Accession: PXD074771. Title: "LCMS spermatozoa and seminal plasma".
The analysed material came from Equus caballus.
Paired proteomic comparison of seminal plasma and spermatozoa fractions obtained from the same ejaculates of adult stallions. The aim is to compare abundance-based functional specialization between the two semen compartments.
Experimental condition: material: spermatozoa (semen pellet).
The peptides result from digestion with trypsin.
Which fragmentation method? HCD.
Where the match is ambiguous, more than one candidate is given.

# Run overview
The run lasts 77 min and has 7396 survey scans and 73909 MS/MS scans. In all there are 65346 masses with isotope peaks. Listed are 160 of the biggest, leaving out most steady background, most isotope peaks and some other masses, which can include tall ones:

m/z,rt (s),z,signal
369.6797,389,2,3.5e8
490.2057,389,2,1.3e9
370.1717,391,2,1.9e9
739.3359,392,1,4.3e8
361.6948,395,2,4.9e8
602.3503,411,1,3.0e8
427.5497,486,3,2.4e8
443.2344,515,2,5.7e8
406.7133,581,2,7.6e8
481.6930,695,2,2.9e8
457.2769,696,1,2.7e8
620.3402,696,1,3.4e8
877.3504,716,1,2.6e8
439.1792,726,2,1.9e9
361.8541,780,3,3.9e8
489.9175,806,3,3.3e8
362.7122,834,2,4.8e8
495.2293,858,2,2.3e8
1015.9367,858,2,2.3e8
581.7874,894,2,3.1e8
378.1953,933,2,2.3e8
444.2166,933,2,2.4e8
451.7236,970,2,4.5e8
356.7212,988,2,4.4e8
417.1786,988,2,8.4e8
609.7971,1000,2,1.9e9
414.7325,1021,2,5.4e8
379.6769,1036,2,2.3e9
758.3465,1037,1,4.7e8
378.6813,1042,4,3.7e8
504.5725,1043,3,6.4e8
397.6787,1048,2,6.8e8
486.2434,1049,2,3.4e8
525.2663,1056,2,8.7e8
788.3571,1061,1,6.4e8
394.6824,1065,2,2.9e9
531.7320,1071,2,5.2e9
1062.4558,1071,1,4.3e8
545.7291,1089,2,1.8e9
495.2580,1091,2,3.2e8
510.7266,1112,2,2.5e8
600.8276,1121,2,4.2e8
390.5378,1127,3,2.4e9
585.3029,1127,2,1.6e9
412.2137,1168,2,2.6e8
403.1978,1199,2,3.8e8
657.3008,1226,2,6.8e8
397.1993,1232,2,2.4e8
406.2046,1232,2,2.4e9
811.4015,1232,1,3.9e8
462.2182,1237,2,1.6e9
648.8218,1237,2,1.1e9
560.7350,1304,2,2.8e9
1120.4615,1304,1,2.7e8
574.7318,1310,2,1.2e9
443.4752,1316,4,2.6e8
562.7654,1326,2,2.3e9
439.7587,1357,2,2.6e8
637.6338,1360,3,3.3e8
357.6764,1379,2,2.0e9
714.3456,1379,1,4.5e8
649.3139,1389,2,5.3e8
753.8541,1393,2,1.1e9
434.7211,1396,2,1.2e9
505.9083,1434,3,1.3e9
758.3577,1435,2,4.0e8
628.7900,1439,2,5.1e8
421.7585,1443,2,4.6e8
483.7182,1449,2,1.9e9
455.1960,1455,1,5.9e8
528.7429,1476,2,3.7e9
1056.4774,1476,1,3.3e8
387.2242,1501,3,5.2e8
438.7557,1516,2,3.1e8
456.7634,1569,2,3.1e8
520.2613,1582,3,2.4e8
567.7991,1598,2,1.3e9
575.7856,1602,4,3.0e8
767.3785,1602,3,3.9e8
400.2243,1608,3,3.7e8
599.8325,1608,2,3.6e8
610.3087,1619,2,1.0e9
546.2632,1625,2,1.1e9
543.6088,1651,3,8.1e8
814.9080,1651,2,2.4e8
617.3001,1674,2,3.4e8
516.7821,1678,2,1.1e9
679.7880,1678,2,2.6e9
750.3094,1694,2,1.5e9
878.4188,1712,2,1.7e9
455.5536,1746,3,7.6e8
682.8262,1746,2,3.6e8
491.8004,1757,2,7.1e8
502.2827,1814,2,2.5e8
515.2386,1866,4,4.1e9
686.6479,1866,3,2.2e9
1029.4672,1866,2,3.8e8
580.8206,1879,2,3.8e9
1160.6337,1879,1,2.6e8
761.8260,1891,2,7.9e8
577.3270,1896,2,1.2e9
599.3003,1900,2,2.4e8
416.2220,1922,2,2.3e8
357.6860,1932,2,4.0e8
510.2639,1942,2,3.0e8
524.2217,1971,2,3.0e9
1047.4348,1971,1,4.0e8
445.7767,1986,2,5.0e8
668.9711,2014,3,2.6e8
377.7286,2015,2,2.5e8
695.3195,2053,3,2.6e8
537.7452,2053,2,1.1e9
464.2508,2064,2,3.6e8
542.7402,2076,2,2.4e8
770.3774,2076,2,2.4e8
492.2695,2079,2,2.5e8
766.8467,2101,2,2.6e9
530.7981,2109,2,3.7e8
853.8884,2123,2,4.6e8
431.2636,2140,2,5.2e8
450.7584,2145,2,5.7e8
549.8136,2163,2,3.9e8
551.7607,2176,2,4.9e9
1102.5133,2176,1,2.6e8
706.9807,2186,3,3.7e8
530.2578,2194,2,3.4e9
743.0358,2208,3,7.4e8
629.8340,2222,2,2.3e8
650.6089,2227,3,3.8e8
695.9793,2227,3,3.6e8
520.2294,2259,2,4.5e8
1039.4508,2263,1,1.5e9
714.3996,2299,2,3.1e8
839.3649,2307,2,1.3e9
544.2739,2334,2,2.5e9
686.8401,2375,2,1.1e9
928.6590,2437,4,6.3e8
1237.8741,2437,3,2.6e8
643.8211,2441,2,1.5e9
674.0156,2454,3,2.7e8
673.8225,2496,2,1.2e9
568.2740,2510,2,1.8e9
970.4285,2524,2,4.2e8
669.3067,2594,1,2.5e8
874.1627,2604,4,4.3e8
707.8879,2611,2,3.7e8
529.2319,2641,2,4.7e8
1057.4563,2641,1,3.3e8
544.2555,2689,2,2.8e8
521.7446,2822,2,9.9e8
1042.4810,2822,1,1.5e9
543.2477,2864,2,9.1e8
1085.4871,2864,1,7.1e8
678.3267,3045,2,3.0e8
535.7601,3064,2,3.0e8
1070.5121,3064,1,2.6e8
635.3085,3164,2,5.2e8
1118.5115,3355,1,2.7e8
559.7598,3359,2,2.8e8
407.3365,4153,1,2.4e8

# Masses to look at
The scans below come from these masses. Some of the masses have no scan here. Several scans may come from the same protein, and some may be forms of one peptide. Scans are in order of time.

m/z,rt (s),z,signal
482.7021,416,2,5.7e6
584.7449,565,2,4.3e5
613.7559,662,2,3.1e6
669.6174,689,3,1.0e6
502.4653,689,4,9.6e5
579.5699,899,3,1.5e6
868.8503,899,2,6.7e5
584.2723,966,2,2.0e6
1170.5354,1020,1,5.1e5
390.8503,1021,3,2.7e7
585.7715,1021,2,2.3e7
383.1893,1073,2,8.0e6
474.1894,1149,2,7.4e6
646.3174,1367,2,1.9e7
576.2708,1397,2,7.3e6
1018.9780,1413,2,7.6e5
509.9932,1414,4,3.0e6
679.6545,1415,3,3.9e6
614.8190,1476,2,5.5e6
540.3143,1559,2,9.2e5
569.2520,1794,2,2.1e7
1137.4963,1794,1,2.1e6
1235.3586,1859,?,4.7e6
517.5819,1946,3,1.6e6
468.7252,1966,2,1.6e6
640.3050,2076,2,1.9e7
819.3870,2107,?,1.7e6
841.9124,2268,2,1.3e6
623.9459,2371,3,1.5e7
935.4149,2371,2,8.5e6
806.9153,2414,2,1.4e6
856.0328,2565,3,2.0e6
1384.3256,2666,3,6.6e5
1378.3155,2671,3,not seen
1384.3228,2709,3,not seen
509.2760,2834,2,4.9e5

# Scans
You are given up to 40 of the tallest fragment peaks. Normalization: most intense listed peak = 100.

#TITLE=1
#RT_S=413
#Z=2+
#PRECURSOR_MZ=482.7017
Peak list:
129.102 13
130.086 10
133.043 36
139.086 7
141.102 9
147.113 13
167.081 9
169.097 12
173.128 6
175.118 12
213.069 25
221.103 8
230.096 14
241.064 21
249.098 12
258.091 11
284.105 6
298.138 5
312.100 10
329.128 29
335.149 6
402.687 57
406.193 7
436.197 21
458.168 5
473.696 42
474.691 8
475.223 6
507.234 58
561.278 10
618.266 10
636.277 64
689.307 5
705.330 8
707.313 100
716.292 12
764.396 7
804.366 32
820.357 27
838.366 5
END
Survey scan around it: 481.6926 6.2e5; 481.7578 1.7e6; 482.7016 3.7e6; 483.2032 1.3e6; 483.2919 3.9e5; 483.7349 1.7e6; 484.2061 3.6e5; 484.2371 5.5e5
Marked peaks:
175.118: y1
335.149: y2
436.197: y3
507.234: y4
636.277: y5
707.313: y6
804.366: y7
402.687: y7++
258.091: b2
329.128: b3
458.168: b4
618.266: y5-H2O
689.307: y6-H2O
133.043: a1
230.096: a2
473.696: prec-H2O++
141.102: internal PA-CO
169.097: internal PA
298.138: internal PAE
Call: C(+57.02)PAEATC(+57.02)R
Conf.: secure
Protein: Folate receptor beta (FOLR2, A0A3Q2LMS3)

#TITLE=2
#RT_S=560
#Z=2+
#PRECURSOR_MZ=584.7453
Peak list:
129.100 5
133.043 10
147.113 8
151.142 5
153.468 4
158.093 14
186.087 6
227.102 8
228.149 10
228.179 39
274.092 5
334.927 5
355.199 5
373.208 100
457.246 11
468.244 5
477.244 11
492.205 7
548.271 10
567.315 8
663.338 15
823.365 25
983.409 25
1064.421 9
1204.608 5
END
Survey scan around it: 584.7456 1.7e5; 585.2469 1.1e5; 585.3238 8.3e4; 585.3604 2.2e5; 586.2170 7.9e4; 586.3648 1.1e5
Marked peaks:
477.244: y4
663.338: y6
823.365: y7
983.409: y8
492.205: y8++
186.087: b2
158.093: a2
133.043: immonium C(cam)
Call: NAC(+57.02)C(+57.02)SVNTSR
Conf.: probable
Protein: Folate receptor beta (FOLR2, A0A3Q2LMS3)

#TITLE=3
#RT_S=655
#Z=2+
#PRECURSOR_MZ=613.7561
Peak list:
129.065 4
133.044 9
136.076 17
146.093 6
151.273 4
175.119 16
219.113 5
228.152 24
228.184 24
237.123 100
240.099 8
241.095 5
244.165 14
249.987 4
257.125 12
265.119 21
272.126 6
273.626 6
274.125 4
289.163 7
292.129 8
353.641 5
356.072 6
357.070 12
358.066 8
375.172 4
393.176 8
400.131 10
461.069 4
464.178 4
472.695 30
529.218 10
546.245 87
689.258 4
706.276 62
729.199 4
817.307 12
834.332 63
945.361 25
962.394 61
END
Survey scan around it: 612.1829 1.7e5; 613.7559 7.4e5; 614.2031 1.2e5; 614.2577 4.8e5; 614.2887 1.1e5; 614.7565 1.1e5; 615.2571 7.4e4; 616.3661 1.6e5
Marked peaks:
175.119: y1
289.163: y2
546.245: y4
273.626: y4++
706.276: y5
353.641: y5++
834.332: y6
962.394: y7
265.119: b2
393.176: b3
529.218: y4-NH3
817.307: y6-NH3
945.361: y7-NH3
237.123: a2
257.125: internal QQ
292.129: internal YQ
133.044: immonium C(cam)
136.076: immonium Y
Call: TYQQC(+57.02)PC(+57.02)NR
Conf.: secure
Protein: Chromosome 5 C1orf56 homolog (A0A9L0SLJ4)

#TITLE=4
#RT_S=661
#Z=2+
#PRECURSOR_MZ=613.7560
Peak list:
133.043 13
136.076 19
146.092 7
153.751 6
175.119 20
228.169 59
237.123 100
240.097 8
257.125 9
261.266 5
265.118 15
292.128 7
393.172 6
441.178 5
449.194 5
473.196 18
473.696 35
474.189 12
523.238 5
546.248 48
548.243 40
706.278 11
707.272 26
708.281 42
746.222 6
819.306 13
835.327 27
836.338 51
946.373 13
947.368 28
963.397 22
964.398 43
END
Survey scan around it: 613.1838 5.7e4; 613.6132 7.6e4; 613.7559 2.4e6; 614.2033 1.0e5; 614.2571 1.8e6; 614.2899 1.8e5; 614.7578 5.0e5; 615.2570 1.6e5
The same precursor as scan 3 and at about the same time. Shared peaks include that scan's b2, b3, y1, y4 and y5.
Marked peaks:
175.119: y1
449.194: y3
546.248: y4
706.278: y5
265.118: b2
393.172: b3
237.123: a2
133.043: immonium C(cam)
136.076: immonium Y
Call: TYQQC(+57.02)PC(+57.02)NR
Conf.: secure
Protein: Chromosome 5 C1orf56 homolog (A0A9L0SLJ4)

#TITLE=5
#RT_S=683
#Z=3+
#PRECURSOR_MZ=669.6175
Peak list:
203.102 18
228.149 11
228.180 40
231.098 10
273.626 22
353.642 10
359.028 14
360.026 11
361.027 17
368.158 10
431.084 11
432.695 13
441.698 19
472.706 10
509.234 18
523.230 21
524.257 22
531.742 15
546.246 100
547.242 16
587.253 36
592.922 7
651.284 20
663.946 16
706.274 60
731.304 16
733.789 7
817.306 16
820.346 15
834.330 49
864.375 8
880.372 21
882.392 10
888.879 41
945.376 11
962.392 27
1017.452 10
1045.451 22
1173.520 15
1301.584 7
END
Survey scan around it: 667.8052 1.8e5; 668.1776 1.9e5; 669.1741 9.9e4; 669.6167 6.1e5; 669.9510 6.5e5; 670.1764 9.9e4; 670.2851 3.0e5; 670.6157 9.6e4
Against scan 3, the neutral mass is about 780.33 Da heavier. Shared peaks include scan 3's y4, y4++, y5, y5++, y6 and y7. Shifted by that mass: scan 3's b2 to 1045.451 (b8 here), b3 to 1173.520 (b9 here).
Marked peaks:
546.246: y4
273.626: y4++
706.274: y5
353.642: y5++
834.330: y6
962.392: y7
820.346: y12++
888.879: y13++
592.922: y13+++
231.098: b2
368.158: b3
524.257: b4
882.392: b7
441.698: b7++
1045.451: b8
523.230: b8++
1173.520: b9
587.253: b9++
1301.584: b10
651.284: b10++
731.304: b11++
817.306: y6-NH3
945.376: y7-NH3
733.789: y11-NH3++
880.372: y13-NH3++
864.375: b7-H2O
432.695: b7-H2O++
203.102: a2
1017.452: a8
663.946: prec-NH3+++
Call: TEHRPC(+57.02)TYQQC(+57.02)PC(+57.02)NR
Conf.: secure
Protein: Chromosome 5 C1orf56 homolog (A0A9L0SLJ4)

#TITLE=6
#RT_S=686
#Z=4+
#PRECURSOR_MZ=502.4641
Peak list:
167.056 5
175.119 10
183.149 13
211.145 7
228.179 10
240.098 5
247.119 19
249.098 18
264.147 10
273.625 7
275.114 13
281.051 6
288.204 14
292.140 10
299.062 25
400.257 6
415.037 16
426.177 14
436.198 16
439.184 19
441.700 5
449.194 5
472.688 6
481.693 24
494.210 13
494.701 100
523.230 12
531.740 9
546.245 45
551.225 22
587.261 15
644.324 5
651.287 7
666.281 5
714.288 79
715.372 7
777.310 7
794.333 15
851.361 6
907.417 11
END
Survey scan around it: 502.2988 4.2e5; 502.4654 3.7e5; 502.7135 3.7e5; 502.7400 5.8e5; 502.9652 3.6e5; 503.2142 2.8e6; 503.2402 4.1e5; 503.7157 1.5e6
Same neutral mass as scan 5, in a different charge state and at about the same time. Recurring here: that scan's b7++, b8++, b9++, b10++, y4 and y4++.
Marked peaks:
175.119: y1
449.194: y3
546.245: y4
273.625: y4++
481.693: y7++
441.700: b7++
523.230: b8++
587.261: b9++
651.287: b10++
Call: TEHRPC(+57.02)TYQQC(+57.02)PC(+57.02)NR
Conf.: secure
Protein: Chromosome 5 C1orf56 homolog (A0A9L0SLJ4)

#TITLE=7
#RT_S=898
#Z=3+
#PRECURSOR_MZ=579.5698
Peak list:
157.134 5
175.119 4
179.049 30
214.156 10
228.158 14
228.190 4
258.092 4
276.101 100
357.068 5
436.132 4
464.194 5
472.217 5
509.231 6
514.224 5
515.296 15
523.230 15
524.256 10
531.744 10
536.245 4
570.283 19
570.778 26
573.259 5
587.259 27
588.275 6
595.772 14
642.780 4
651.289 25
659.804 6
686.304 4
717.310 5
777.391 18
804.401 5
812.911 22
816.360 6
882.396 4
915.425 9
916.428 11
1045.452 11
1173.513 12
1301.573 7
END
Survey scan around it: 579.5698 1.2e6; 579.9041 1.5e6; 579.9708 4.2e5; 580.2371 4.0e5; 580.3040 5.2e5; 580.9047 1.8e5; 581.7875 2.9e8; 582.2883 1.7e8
Against scan 6, the neutral mass is about 270.14 Da lighter. The peaks in common include scan 6's b8++, b9++ and b10++. Moved by the same mass: that scan's y3 to 179.049 (y1 here), y4 to 276.101 (y2 here).
Marked peaks:
179.049: y1
276.101: y2
436.132: y3
524.256: b4
882.396: b7
1045.452: b8
523.230: b8++
1173.513: b9
587.259: b9++
1301.573: b10
651.289: b10++
258.092: y2-H2O
514.224: b8-H2O++
642.780: b10-NH3++
Call: TEHRPC(+57.02)TYQQC(+57.02)PC(+57.02)
Conf.: secure
Protein: Chromosome 5 C1orf56 homolog (A0A9L0SLJ4)

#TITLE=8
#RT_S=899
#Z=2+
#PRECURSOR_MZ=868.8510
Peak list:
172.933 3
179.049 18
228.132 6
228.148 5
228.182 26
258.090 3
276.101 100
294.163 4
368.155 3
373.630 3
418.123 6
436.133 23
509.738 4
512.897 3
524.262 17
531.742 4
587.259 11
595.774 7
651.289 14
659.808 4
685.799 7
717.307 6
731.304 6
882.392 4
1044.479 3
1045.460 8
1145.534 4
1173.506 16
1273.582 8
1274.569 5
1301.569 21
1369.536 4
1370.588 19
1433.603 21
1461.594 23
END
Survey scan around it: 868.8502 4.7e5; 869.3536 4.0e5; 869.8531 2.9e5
The same neutral mass as scan 7, in a different charge state and at about the same time. Shared peaks include that scan's b8, b9, b9++, b10, b10++, y1, y2 and y3.
Marked peaks:
179.049: y1
276.101: y2
436.133: y3
1369.536: y10
368.155: b3
524.262: b4
882.392: b7
1045.460: b8
1173.506: b9
587.259: b9++
1301.569: b10
651.289: b10++
1461.594: b11
731.304: b11++
258.090: y2-H2O
418.123: y3-H2O
1273.582: a10
1433.603: a11
Call: TEHRPC(+57.02)TYQQC(+57.02)PC(+57.02)
Conf.: secure
Protein: Chromosome 5 C1orf56 homolog (A0A9L0SLJ4)

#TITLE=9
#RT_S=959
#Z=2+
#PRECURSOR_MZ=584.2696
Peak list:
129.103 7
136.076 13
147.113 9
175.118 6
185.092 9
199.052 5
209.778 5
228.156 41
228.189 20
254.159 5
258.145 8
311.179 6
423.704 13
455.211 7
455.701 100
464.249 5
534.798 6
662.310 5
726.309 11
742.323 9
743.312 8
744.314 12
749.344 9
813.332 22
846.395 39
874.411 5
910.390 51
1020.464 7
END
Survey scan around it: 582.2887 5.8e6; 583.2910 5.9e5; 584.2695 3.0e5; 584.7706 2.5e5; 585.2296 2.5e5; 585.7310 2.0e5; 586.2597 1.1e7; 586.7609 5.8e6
Marked peaks:
175.118: y1
464.249: y4
726.309: y6
813.332: y7
910.390: y8
455.701: y8++
258.145: b3
662.310: y6-CH4SO
749.344: y7-CH4SO
846.395: y8-CH4SO
423.704: y8-CH4SO++
185.092: internal PS
Call: SGIPSM(+15.99)DSTTR
Conf.: secure
Protein: Chromosome 5 C1orf56 homolog (A0A9L0SLJ4)

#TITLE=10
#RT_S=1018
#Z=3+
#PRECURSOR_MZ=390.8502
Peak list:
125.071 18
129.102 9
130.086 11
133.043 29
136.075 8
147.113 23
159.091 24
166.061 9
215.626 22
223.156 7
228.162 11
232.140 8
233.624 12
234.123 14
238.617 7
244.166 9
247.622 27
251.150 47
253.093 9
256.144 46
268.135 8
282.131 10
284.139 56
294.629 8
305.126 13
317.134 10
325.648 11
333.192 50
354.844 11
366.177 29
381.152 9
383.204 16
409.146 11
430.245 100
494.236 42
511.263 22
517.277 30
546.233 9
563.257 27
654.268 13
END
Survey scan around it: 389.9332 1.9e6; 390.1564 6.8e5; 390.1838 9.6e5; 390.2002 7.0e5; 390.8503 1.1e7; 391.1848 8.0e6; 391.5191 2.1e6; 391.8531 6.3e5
Marked peaks:
147.113: y1
333.192: y2
430.245: y3
215.626: y3++
517.277: y4
251.150: b2
366.177: b3
494.236: b4
247.622: b4++
654.268: b5
129.102: y1-H2O
130.086: y1-NH3
238.617: b4-H2O++
223.156: a2
253.093: internal HD
256.144: internal PW-CO
284.139: internal PW
381.152: internal HDQ
133.043: immonium C(cam)
159.091: immonium W
Call: LHDQC(+57.02)SPWK
Conf.: secure
Protein: Folate receptor beta (FOLR2, A0A3Q2LMS3)

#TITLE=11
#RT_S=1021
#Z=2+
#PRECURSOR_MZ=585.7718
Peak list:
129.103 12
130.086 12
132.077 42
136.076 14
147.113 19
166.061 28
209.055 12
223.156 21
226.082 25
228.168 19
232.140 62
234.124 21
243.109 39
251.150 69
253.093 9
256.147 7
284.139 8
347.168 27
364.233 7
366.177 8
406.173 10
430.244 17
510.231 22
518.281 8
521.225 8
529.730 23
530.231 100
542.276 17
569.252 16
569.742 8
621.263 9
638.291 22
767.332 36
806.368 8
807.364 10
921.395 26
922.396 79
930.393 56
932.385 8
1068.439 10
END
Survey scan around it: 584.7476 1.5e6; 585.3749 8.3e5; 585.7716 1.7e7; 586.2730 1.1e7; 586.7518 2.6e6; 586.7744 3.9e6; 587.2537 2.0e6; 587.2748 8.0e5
The same neutral mass as scan 10, at another charge and at about the same time. Recurring here: that scan's b2, b3, y1 and y3.
Marked peaks:
147.113: y1
430.244: y3
251.150: b2
366.177: b3
129.103: y1-H2O
130.086: y1-NH3
223.156: a2
Call: LHDQC(+57.02)SPWK
Conf.: secure
Protein: Folate receptor beta (FOLR2, A0A3Q2LMS3)

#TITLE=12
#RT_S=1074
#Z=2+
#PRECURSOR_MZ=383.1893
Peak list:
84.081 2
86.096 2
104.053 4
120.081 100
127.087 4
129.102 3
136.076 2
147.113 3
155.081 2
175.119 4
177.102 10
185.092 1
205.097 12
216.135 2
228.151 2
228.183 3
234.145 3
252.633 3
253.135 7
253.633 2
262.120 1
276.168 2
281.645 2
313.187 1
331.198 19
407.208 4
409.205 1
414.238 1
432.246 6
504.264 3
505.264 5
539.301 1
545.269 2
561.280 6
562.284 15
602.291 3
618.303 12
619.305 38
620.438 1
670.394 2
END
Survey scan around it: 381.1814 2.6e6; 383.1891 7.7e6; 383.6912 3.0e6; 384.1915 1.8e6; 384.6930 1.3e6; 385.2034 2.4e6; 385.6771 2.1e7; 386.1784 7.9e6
Marked peaks:
175.119: y1
276.168: y2
407.208: y3
504.264: y4
252.633: y4++
561.280: y5
618.303: y6
205.097: b2
262.120: b3
177.102: a2
127.087: internal GP-CO
155.081: internal GP
104.053: immonium M
120.081: immonium F
Call: FGGPMTR
Conf.: secure
Protein: Chromosome 5 C1orf56 homolog (A0A9L0SLJ4)

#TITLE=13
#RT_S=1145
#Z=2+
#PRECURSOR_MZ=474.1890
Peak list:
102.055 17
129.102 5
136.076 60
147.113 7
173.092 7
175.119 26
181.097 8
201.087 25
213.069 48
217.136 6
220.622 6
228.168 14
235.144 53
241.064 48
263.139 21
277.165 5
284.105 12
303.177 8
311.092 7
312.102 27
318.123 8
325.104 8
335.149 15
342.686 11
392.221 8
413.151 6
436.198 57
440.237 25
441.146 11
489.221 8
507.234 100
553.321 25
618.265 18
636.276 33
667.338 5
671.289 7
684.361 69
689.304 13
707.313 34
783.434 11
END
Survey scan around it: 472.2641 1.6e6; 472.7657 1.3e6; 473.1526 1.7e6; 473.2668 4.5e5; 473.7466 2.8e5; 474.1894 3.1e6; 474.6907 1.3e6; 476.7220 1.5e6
Compared with scan 1, this peptide measures about 17.03 Da lighter. Recurring here: that scan's y1, y2, y3, y4, y5 and y6. Moved by the same mass: that scan's b2 to 241.064, b3 to 312.102, b4 to 441.146.
Marked peaks:
175.119: y1
335.149: y2
436.198: y3
507.234: y4
636.276: y5
707.313: y6
241.064: b2
312.102: b3
441.146: b4
318.123: y2-NH3
489.221: y4-H2O
618.265: y5-H2O
689.304: y6-H2O
213.069: a2
284.105: a3
413.151: a4
173.092: internal AT
201.087: internal AE
102.055: immonium E
Call: C(+39.99)PAEATC(+57.02)R
Conf.: favoured
Protein: Folate receptor beta (FOLR2, A0A3Q2LMS3), if the peptide is right

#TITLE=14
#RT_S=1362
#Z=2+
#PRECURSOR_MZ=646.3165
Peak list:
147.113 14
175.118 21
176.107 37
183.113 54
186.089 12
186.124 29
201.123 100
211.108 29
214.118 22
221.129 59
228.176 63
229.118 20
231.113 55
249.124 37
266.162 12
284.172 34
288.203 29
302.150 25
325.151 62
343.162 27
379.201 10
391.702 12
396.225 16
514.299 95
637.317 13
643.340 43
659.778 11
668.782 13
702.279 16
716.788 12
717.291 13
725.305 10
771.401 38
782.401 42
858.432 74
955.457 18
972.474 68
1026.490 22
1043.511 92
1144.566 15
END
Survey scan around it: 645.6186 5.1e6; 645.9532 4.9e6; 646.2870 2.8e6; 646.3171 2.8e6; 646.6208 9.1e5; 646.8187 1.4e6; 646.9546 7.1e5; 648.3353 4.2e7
Marked peaks:
175.118: y1
288.203: y2
514.299: y4
643.340: y5
771.401: y6
858.432: y7
972.474: y8
1043.511: y9
1144.566: y10
249.124: b2
955.457: y8-NH3
1026.490: y9-NH3
231.113: b2-H2O
302.150: b3-H2O
221.129: a2
637.317: prec-H2O++
186.089: internal AN
Call: FTANSQEPEIR
Conf.: secure
Protein: Chromosome 5 C1orf56 homolog (A0A9L0SLJ4)

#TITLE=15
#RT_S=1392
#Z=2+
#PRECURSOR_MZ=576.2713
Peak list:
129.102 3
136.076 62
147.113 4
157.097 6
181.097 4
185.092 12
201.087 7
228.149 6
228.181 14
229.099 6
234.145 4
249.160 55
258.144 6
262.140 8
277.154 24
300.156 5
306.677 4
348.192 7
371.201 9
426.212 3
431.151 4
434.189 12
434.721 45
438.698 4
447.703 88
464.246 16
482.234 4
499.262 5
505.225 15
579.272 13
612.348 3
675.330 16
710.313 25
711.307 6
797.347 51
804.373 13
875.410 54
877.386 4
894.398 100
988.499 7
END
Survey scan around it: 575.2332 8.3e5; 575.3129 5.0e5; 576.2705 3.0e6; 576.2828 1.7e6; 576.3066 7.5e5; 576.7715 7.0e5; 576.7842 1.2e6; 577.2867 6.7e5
Against scan 9, this peptide measures about 16.00 Da lighter. Recurring here: scan 9's b3 and y4. Shifted by that mass, divided by the ion's charge: scan 9's y6 to 710.313, y7 to 797.347, y8 to 894.398, y8++ to 447.703.
Marked peaks:
464.246: y4
579.272: y5
710.313: y6
797.347: y7
894.398: y8
447.703: y8++
258.144: b3
438.698: y8-H2O++
157.097: internal PS-CO
185.092: internal PS
Call: SGIPSMDSTTR
Conf.: secure
Protein: Chromosome 5 C1orf56 homolog (A0A9L0SLJ4)
Likely co-fragmented peptide: YLAEVAAGDDK, 2+, precursor 576.28. Ions: y1 147.113, y2 262.140, b2 277.154, b3 348.192, y4 434.189, y5 505.225, y7 675.330, y8 804.373, y9 875.410, y10 988.499

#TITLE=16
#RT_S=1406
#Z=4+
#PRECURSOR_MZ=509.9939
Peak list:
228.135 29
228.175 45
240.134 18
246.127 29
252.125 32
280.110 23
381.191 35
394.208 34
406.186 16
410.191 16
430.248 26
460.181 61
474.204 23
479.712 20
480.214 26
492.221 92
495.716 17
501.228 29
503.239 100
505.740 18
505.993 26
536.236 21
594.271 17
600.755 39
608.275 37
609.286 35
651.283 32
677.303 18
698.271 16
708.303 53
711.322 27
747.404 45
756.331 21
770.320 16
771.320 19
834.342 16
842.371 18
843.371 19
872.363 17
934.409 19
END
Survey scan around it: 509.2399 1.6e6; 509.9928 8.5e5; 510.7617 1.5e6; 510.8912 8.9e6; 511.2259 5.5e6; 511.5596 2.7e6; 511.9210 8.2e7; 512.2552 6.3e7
Marked peaks:
430.248: y3
677.303: y5
934.409: y7
536.236: y8++
842.371: y14++
594.271: y15+++
756.331: y12-H2O++
240.134: b2-NH3
394.208: b4-NH3
608.275: b11-NH3++
505.740: prec-NH3++++
505.993: prec-NH3++++ isotope
Call: QKPGPEDTLHEQC(+57.02)SPWK
Conf.: probable
Protein: a variant or close relative of Folate receptor beta (FOLR2, A0A3Q2LMS3)

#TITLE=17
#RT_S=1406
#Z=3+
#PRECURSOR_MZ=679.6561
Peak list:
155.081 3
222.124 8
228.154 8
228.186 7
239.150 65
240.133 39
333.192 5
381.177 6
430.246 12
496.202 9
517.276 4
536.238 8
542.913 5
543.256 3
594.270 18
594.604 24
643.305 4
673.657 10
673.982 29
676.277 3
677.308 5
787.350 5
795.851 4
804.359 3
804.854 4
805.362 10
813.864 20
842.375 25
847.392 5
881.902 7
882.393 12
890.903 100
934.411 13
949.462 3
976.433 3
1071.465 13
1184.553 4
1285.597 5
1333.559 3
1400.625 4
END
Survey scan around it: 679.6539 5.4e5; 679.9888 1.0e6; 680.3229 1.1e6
Same neutral mass as scan 16, at another charge and at about the same time. The peaks in common include that scan's y3, y5, y7, y8++, y14++ and y15+++.
Marked peaks:
333.192: y2
430.246: y3
517.276: y4
677.308: y5
805.362: y6
934.411: y7
1071.465: y8
536.238: y8++
1184.553: y9
1285.597: y10
643.305: y10++
1400.625: y11
813.864: y13++
842.375: y14++
890.903: y15++
594.270: y15+++
804.359: b14++
787.350: y6-H2O
804.854: y13-H2O++
881.902: y15-H2O++
882.393: y15-NH3++
239.150: b2-H2O
240.133: b2-NH3
949.462: b9-NH3
795.851: b14-NH3++
673.657: prec-H2O+++
673.982: prec-NH3+++
155.081: internal PG
381.177: internal PGPE
496.202: internal PGPED
594.604: y15+++ isotope
Call: QKPGPEDTLHEQC(+57.02)SPWK
Conf.: secure
Protein: a variant or close relative of Folate receptor beta (FOLR2, A0A3Q2LMS3)

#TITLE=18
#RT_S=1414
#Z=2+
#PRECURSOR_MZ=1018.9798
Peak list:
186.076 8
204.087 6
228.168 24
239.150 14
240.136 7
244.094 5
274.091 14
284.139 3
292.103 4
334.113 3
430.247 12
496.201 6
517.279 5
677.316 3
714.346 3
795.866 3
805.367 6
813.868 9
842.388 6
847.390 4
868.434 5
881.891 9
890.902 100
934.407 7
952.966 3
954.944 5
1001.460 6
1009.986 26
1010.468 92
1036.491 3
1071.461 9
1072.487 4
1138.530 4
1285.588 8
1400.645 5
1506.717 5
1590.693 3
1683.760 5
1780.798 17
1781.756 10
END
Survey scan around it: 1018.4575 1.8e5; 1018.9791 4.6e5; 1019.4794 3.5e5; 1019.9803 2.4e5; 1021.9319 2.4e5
Same neutral mass as scan 17, in a different charge state and at about the same time. Recurring here: scan 17's y6, y7, y8, y10, y11, y13++, y14++ and y15++.
Marked peaks:
430.247: y3
517.279: y4
677.316: y5
805.367: y6
934.407: y7
1071.461: y8
1285.588: y10
1400.645: y11
813.868: y13++
1683.760: y14
842.388: y14++
1780.798: y15
890.902: y15++
954.944: y16++
881.891: y15-H2O++
239.150: b2-H2O
240.136: b2-NH3
1590.693: b14-NH3
1009.986: prec-H2O++
1010.468: prec-NH3++
284.139: internal PW
496.201: internal PGPED
Call: QKPGPEDTLHEQC(+57.02)SPWK
Conf.: secure
Protein: a variant or close relative of Folate receptor beta (FOLR2, A0A3Q2LMS3)

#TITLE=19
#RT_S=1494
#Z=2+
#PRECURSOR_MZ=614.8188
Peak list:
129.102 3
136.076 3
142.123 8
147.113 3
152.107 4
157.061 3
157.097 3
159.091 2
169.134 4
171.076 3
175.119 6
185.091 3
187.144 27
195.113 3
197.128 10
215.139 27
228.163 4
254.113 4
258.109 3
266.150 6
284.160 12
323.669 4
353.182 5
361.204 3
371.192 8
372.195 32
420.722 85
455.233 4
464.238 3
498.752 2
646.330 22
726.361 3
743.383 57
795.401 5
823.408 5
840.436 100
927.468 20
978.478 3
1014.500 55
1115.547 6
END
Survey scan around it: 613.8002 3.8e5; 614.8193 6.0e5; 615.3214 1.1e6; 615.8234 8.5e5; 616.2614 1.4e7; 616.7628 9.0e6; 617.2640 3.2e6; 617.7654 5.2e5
Marked peaks:
175.119: y1
646.330: y5
323.669: y5++
743.383: y6
372.195: y6++
840.436: y7
420.722: y7++
927.468: y8
464.238: y8++
1014.500: y9
1115.547: y10
215.139: b2
726.361: y6-NH3
823.408: y7-NH3
455.233: y8-H2O++
498.752: y9-H2O++
197.128: b2-H2O
284.160: b3-H2O
371.192: b4-H2O
187.144: a2
157.097: internal SP-CO
185.091: internal SP
195.113: internal PP
159.091: immonium W
Call: LTSSPPPSTWR
Conf.: secure
Protein: Chromosome 5 C1orf56 homolog (A0A9L0SLJ4)

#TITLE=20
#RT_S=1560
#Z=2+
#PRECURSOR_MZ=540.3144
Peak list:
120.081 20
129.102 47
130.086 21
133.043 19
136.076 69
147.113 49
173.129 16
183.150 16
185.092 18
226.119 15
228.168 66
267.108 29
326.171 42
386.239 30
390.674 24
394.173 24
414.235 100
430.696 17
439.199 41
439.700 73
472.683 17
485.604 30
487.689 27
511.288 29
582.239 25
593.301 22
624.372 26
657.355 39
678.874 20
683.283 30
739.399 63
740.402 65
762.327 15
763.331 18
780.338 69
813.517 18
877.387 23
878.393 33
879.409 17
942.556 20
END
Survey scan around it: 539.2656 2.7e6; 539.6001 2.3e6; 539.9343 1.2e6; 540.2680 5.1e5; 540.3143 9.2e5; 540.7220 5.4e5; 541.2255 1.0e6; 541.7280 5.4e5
Marked peaks:
147.113: y1
813.517: y7
942.556: y8
267.108: b2
593.301: b5
129.102: y1-H2O
130.086: y1-NH3
Call: HEVININLK
Conf.: probable
Protein: Glutathione S-transferase omega (GSTO1, A0A5F5PNA8)
Likely co-fragmented peptide: KGEVPIDPPTGMC(+57.02)SK, 3+, precursor 539.27. Ions: y3 394.173, b4 414.235, b5 511.288, y5 582.239, b6 624.372, y6 683.283, b7 739.399, y7 780.338, y8 877.387

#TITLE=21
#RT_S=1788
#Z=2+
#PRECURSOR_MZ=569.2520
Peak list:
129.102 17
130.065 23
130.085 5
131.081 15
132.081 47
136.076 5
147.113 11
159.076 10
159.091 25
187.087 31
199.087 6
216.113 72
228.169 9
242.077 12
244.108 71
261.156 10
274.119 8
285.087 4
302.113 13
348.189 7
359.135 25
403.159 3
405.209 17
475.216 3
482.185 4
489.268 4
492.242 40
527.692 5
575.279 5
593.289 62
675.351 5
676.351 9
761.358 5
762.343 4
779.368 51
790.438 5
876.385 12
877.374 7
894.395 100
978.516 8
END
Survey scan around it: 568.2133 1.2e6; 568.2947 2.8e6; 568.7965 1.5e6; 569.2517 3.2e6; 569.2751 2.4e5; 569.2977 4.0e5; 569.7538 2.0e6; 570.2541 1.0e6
Marked peaks:
147.113: y1
261.156: y2
348.189: y3
405.209: y4
492.242: y5
593.289: y6
779.368: y7
894.395: y8
244.108: b2
359.135: b3
129.102: y1-H2O
130.085: y1-NH3
475.216: y5-NH3
575.279: y6-H2O
761.358: y7-H2O
762.343: y7-NH3
876.385: y8-H2O
877.374: y8-NH3
216.113: a2
274.119: internal WD-CO
302.113: internal WD
403.159: internal DWT
159.091: immonium W
Call: GWDWTSGSNK
Conf.: secure
Protein: Folate receptor beta (FOLR2, A0A3Q2LMS3)

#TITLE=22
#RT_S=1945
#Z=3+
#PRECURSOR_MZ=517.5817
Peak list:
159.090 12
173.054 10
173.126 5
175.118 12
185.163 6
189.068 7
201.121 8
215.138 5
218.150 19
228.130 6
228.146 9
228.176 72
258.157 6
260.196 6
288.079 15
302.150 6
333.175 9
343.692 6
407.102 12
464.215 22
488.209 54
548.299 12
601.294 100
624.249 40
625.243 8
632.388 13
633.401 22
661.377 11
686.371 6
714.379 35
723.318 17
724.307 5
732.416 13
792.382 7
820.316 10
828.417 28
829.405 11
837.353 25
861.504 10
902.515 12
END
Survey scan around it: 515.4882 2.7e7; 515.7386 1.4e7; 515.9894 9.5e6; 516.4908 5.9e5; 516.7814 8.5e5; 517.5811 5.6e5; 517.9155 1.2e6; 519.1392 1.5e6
Marked peaks:
218.150: y2
333.175: y3
464.215: y4
624.249: y5
723.318: y6
837.353: y7
488.209: b4
601.294: b5
714.379: b6
828.417: b7
201.121: y2-NH3
258.157: internal RT
Call: DRTDLLNVC(+57.02)MDAK
Conf.: secure
Protein: Folate receptor beta (FOLR2, A0A3Q2LMS3)

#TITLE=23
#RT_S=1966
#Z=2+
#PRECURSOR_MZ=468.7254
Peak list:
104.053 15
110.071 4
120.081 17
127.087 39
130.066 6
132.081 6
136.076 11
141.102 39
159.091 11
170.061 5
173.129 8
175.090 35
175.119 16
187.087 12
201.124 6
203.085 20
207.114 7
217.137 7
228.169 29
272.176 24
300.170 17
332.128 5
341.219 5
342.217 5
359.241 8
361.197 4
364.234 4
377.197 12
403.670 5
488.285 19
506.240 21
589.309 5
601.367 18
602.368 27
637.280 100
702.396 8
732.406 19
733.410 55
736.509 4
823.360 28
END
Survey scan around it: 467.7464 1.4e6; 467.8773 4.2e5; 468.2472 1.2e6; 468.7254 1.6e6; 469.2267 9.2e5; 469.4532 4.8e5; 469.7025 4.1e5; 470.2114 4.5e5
Marked peaks:
175.119: y1
377.197: y3
506.240: y4
637.280: y5
823.360: y6
300.170: b2
403.670: y6-NH3++
272.176: a2
332.128: internal MEA
104.053: immonium M
159.091: immonium W
Call: LWMEAMR
Conf.: secure
Protein: Glutathione S-transferase omega (GSTO1, A0A5F5PNA8)

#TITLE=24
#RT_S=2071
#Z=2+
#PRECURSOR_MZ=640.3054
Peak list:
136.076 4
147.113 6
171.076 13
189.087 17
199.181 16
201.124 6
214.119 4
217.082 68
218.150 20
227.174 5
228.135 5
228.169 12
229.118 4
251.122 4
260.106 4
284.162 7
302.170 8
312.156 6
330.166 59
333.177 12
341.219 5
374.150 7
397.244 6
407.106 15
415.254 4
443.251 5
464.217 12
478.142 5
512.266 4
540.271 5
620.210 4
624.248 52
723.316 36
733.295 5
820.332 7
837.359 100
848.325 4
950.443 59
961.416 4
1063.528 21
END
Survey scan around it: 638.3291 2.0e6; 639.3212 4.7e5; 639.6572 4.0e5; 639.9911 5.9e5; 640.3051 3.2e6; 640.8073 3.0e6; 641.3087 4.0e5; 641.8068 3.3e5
Marked peaks:
147.113: y1
218.150: y2
333.177: y3
464.217: y4
624.248: y5
723.316: y6
837.359: y7
950.443: y8
1063.528: y9
217.082: b2
330.166: b3
443.251: b4
201.124: y2-NH3
820.332: y7-NH3
312.156: b3-H2O
540.271: b5-NH3
189.087: a2
302.170: a3
415.254: a4
199.181: internal LL-CO
214.119: internal NV
227.174: internal LL
228.135: internal LN
229.118: internal DL
260.106: internal VC(+57.02)
341.219: internal LLN
374.150: internal NVC(+57.02)
407.106: internal C(+57.02)MD
478.142: internal C(+57.02)MDA
Call: TDLLNVC(+57.02)MDAK
Conf.: uncertain
Competing matches: TDLINVC(+57.02)MDAK, uncertain
Protein: Folate receptor beta (FOLR2, A0A3Q2LMS3)

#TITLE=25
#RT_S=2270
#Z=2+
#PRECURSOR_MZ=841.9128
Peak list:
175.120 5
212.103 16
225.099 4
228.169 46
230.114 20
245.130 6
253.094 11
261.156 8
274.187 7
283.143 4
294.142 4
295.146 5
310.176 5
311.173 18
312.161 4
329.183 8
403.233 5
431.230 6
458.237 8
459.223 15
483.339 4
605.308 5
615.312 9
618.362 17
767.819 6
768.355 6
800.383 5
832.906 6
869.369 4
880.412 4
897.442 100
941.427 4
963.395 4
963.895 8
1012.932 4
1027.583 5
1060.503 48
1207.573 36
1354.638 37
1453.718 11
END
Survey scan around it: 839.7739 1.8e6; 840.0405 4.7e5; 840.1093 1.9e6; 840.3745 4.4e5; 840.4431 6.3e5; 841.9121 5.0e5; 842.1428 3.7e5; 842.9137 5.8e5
Marked peaks:
175.120: y1
274.187: y2
403.233: y3
615.312: y5
800.383: y7
897.442: y8
1060.503: y9
1207.573: y10
1354.638: y11
1453.718: y12
230.114: b2
329.183: b3
880.412: y8-NH3
212.103: b2-H2O
311.173: b3-H2O
312.161: b3-NH3
458.237: b4-H2O
459.223: b4-NH3
605.308: b5-H2O
832.906: prec-H2O++
295.146: internal FF
Call: QTVFFYPANPDEVR
Conf.: secure
Protein: Arylsulfatase A (ARSA, F7CJW5)

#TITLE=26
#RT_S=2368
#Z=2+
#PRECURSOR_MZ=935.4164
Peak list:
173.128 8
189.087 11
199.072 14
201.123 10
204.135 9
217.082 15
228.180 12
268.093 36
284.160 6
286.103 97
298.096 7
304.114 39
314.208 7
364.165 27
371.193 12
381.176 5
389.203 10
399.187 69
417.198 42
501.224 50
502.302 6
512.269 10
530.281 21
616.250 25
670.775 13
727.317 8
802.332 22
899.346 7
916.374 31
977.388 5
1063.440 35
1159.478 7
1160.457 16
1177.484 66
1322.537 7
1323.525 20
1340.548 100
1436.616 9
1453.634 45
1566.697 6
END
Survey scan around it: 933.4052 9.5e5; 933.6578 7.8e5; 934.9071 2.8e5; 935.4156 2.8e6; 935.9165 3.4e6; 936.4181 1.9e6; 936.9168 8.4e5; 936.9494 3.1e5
Marked peaks:
204.135: y2
364.165: y3
501.224: y4
616.250: y5
802.332: y6
916.374: y7
1063.440: y8
1177.484: y9
1340.548: y10
670.775: y10++
1453.634: y11
727.317: y11++
217.082: b2
304.114: b3
417.198: b4
530.281: b5
899.346: y7-NH3
1159.478: y9-H2O
1160.457: y9-NH3
1322.537: y10-H2O
1323.525: y10-NH3
1436.616: y11-NH3
199.072: b2-H2O
286.103: b3-H2O
399.187: b4-H2O
512.269: b5-H2O
189.087: a2
389.203: a4
173.128: internal SL-CO
201.123: internal SL
298.096: internal HC(+57.02)
314.208: internal SLL
Call: DTSLLYNFNWDHC(+57.02)GK
Conf.: secure
Protein: Folate receptor beta (FOLR2, A0A3Q2LMS3)

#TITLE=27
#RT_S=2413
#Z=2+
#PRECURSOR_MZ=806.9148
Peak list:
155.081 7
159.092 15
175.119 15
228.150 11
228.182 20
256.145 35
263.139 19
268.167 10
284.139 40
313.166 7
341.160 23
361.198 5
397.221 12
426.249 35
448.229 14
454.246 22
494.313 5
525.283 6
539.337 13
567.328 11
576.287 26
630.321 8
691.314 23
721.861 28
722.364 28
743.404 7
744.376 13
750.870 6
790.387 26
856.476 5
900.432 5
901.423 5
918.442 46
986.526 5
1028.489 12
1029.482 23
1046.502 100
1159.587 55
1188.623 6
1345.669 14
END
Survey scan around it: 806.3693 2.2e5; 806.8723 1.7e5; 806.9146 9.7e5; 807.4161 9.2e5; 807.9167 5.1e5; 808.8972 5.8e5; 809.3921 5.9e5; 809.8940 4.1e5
Marked peaks:
175.119: y1
361.198: y2
448.229: y3
576.287: y4
691.314: y5
790.387: y6
918.442: y7
1046.502: y8
1159.587: y9
1345.669: y10
721.861: y11++
268.167: b3
454.246: b4
567.328: b5
900.432: y7-H2O
901.423: y7-NH3
1028.489: y8-H2O
1029.482: y8-NH3
426.249: a4
539.337: a5
155.081: internal GP
256.145: internal PW-CO
284.139: internal PW
341.160: internal GPW
397.221: internal PWI
525.283: internal PWIQ
159.092: immonium W
722.364: y11++ isotope
Call: LGPWIQQVDQSWR
Conf.: secure
Protein: Folate receptor beta (FOLR2, A0A3Q2LMS3)

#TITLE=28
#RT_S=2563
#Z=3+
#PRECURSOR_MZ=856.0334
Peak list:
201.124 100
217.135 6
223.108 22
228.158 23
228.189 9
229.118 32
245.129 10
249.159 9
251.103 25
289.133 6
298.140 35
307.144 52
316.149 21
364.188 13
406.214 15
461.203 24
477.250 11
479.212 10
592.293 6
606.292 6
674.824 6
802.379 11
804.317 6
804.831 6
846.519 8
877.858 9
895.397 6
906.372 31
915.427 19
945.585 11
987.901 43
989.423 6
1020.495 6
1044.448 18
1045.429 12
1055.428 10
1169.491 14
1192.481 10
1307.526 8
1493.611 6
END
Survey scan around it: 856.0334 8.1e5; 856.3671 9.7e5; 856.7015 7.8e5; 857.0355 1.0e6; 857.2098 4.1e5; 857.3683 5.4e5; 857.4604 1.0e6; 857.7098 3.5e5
Marked peaks:
307.144: y2
406.214: y3
477.250: y4
606.292: y5
895.397: y8
1055.428: y9
1192.481: y10
1307.526: y11
1493.611: y12
804.317: y13++
877.858: y14++
906.372: y15++
987.901: y16++
1044.448: y17++
1169.491: y19++
229.118: b2
316.149: b3
479.212: b4
592.293: b5
1045.429: b17++
289.133: y2-H2O
298.140: b3-H2O
461.203: b4-H2O
201.124: a2
223.108: internal SY-CO
251.103: internal SY
364.188: internal ISY
Call: DISYLYGFNWDHC(+57.02)GTMEAVC(+57.02)K
Conf.: secure
Protein: a variant or close relative of Folate receptor beta (FOLR2, A0A3Q2LMS3)

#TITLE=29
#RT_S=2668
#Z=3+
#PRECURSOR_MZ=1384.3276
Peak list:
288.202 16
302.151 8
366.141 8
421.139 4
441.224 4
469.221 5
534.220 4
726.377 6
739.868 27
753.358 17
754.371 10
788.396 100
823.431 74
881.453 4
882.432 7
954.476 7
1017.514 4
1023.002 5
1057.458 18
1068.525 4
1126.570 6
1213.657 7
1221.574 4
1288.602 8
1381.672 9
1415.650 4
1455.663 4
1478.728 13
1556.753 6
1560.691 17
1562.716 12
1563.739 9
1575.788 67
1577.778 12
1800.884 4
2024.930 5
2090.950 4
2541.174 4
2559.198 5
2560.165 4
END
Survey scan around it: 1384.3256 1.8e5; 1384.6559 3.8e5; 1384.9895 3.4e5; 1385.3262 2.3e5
Marked peaks:
288.202: y2
726.377: y6
823.431: y7
954.476: y8
1126.570: y10
1381.672: y13
1478.728: y14
739.868: y14++
1575.788: y15
788.396: y15++
421.139: b4
534.220: b5
1415.650: b14
469.221: y8-NH3++
Call: SSMDLPPSGSTLNQW(+15.99)STAGATPNAWPPPSATAMPPPEDLR isolated at M+2
Conf.: uncertain
Competing matches: SSMDLPPSGSTLNQWSTAGATPNAW(+15.99)PPPSATAMPPPEDLR isolated at M+2, uncertain
Protein: Chromosome 5 C1orf56 homolog (A0A9L0SLJ4)

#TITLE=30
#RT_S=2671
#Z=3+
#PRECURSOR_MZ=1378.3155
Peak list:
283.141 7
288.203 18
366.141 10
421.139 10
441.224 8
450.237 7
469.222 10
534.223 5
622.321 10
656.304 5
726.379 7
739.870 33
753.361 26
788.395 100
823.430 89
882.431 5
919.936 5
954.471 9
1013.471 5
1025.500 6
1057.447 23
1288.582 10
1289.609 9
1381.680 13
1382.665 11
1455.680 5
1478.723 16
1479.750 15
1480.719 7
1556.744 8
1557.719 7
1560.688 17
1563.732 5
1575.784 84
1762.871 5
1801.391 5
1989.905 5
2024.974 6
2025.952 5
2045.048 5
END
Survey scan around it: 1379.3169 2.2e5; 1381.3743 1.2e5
Marked peaks:
288.203: y2
726.379: y6
823.430: y7
954.471: y8
1025.500: y9
1381.680: y13
1478.723: y14
739.870: y14++
1575.784: y15
788.395: y15++
421.139: b4
534.223: b5
469.222: y8-NH3++
283.141: internal PNA
450.237: internal PPPSA
Call: SSMDLPPSGSTLNQWSTAGATPNAWPPPSATAMPPPEDLR
Conf.: probable
Protein: Chromosome 5 C1orf56 homolog (A0A9L0SLJ4)

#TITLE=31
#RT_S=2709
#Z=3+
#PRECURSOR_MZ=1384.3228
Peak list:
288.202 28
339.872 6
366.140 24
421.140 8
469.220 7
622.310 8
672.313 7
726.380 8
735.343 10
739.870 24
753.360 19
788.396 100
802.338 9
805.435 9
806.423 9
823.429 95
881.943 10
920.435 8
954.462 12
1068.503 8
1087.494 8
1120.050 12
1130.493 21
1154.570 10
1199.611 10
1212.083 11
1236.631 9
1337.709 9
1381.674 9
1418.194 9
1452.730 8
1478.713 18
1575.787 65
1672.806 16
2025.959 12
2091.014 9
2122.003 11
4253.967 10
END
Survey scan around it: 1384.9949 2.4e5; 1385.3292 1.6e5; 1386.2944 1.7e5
Marked peaks:
288.202: y2
726.380: y6
823.429: y7
954.462: y8
1381.674: y13
1478.713: y14
739.870: y14++
1575.787: y15
788.396: y15++
421.140: b4
805.435: y7-H2O
469.220: y8-NH3++
2025.959: y19-H2O
Call: SSMDLPPSGSTLNQW(+15.99)STAGATPNAWPPPSATAMPPPEDLR isolated at M+2
Conf.: outside chance
Competing matches: SSMDLPPSGSTLNQWSTAGATPNAW(+15.99)PPPSATAMPPPEDLR isolated at M+2, outside chance; SSM(+15.99)DLPPSGSTLNQWSTAGATPNAWPPPSATAMPPPEDLR isolated at M+2, outside chance
Protein: Chromosome 5 C1orf56 homolog (A0A9L0SLJ4), if the peptide is right

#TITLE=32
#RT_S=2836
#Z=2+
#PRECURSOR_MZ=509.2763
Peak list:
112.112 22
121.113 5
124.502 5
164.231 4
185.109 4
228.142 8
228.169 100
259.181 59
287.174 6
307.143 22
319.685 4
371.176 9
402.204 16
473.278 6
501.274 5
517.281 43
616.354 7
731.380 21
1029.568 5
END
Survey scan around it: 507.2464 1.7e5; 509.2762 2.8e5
Marked peaks:
307.143: y2
517.281: y4
616.354: y5
731.380: y6
287.174: b2
402.204: b3
501.274: b4
259.181: a2
473.278: a4
371.176: internal PLC(+57.02)
Call: (+26.02)-FLDVPLC(+57.02)K
Conf.: probable
Protein: Folate receptor beta (FOLR2, A0A3Q2LMS3)

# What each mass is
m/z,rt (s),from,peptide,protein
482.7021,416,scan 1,C(+57.02)PAEATC(+57.02)R,FOLR2
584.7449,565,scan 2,NAC(+57.02)C(+57.02)SVNTSR,FOLR2
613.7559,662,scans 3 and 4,TYQQC(+57.02)PC(+57.02)NR,Chromosome 5 C1orf56 homolog (A0A9L0SLJ4)
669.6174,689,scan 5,TEHRPC(+57.02)TYQQC(+57.02)PC(+57.02)NR,Chromosome 5 C1orf56 homolog (A0A9L0SLJ4)
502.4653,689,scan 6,TEHRPC(+57.02)TYQQC(+57.02)PC(+57.02)NR,Chromosome 5 C1orf56 homolog (A0A9L0SLJ4)
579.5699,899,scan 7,TEHRPC(+57.02)TYQQC(+57.02)PC(+57.02),Chromosome 5 C1orf56 homolog (A0A9L0SLJ4)
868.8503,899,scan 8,TEHRPC(+57.02)TYQQC(+57.02)PC(+57.02),Chromosome 5 C1orf56 homolog (A0A9L0SLJ4)
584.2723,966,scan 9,SGIPSM(+15.99)DSTTR,Chromosome 5 C1orf56 homolog (A0A9L0SLJ4)
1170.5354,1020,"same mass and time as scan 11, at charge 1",LHDQC(+57.02)SPWK,FOLR2
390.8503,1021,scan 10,LHDQC(+57.02)SPWK,FOLR2
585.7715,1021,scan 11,LHDQC(+57.02)SPWK,FOLR2
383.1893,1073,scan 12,FGGPMTR,Chromosome 5 C1orf56 homolog (A0A9L0SLJ4)
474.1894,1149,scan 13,C(+39.99)PAEATC(+57.02)R (uncertain),"FOLR2, if the peptide is right"
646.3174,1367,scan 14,FTANSQEPEIR,Chromosome 5 C1orf56 homolog (A0A9L0SLJ4)
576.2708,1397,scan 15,SGIPSMDSTTR,Chromosome 5 C1orf56 homolog (A0A9L0SLJ4)
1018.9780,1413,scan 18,QKPGPEDTLHEQC(+57.02)SPWK,a variant or close relative of FOLR2
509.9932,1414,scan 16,QKPGPEDTLHEQC(+57.02)SPWK,a variant or close relative of FOLR2
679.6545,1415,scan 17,QKPGPEDTLHEQC(+57.02)SPWK,a variant or close relative of FOLR2
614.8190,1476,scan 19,LTSSPPPSTWR,Chromosome 5 C1orf56 homolog (A0A9L0SLJ4)
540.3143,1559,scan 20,HEVININLK,GSTO1
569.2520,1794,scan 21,GWDWTSGSNK,FOLR2
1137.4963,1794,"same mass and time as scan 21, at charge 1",GWDWTSGSNK,FOLR2
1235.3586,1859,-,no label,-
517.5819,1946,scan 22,DRTDLLNVC(+57.02)MDAK,FOLR2
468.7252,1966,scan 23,LWMEAMR,GSTO1
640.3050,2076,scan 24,TDLLNVC(+57.02)MDAK (I or L uncertain),FOLR2
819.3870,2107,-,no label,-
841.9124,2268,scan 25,QTVFFYPANPDEVR,ARSA
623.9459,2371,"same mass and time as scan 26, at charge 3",DTSLLYNFNWDHC(+57.02)GK,FOLR2
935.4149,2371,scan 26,DTSLLYNFNWDHC(+57.02)GK,FOLR2
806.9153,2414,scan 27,LGPWIQQVDQSWR,FOLR2
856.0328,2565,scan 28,DISYLYGFNWDHC(+57.02)GTMEAVC(+57.02)K,a variant or close relative of FOLR2
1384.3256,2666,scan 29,SSMDLPPSGSTLNQW(+15.99)STAGATPNAWPPPSATAMPPPEDLR isolated at M+2 (site uncertain),Chromosome 5 C1orf56 homolog (A0A9L0SLJ4)
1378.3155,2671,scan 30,SSMDLPPSGSTLNQWSTAGATPNAWPPPSATAMPPPEDLR,Chromosome 5 C1orf56 homolog (A0A9L0SLJ4)
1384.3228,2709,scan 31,SSMDLPPSGSTLNQW(+15.99)STAGATPNAWPPPSATAMPPPEDLR isolated at M+2 (only a guess),"Chromosome 5 C1orf56 homolog (A0A9L0SLJ4), if the peptide is right"
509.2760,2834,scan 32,(+26.02)-FLDVPLC(+57.02)K,FOLR2

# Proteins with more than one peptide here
- Scans 1, 2, 10, 11, 16, 17, 18, 21, 22, 24, 26, 27, 28 and 32: 11 peptides of Folate receptor beta (FOLR2, A0A3Q2LMS3) or of its close relatives. Scan 13 may belong here too.
- Scans 3, 4, 5, 6, 7, 8, 9, 12, 14, 15, 19, 29 and 30: 8 peptides of Chromosome 5 C1orf56 homolog (A0A9L0SLJ4). These scans cover residues 140-146, 222-232, 238-299 and 342-356 of its 513 residues. Scan 31 may belong here too.
- Scans 20 and 23: 2 peptides of Glutathione S-transferase omega (GSTO1, A0A5F5PNA8). These scans cover residues 84-92 and 236-242 of its 276 residues.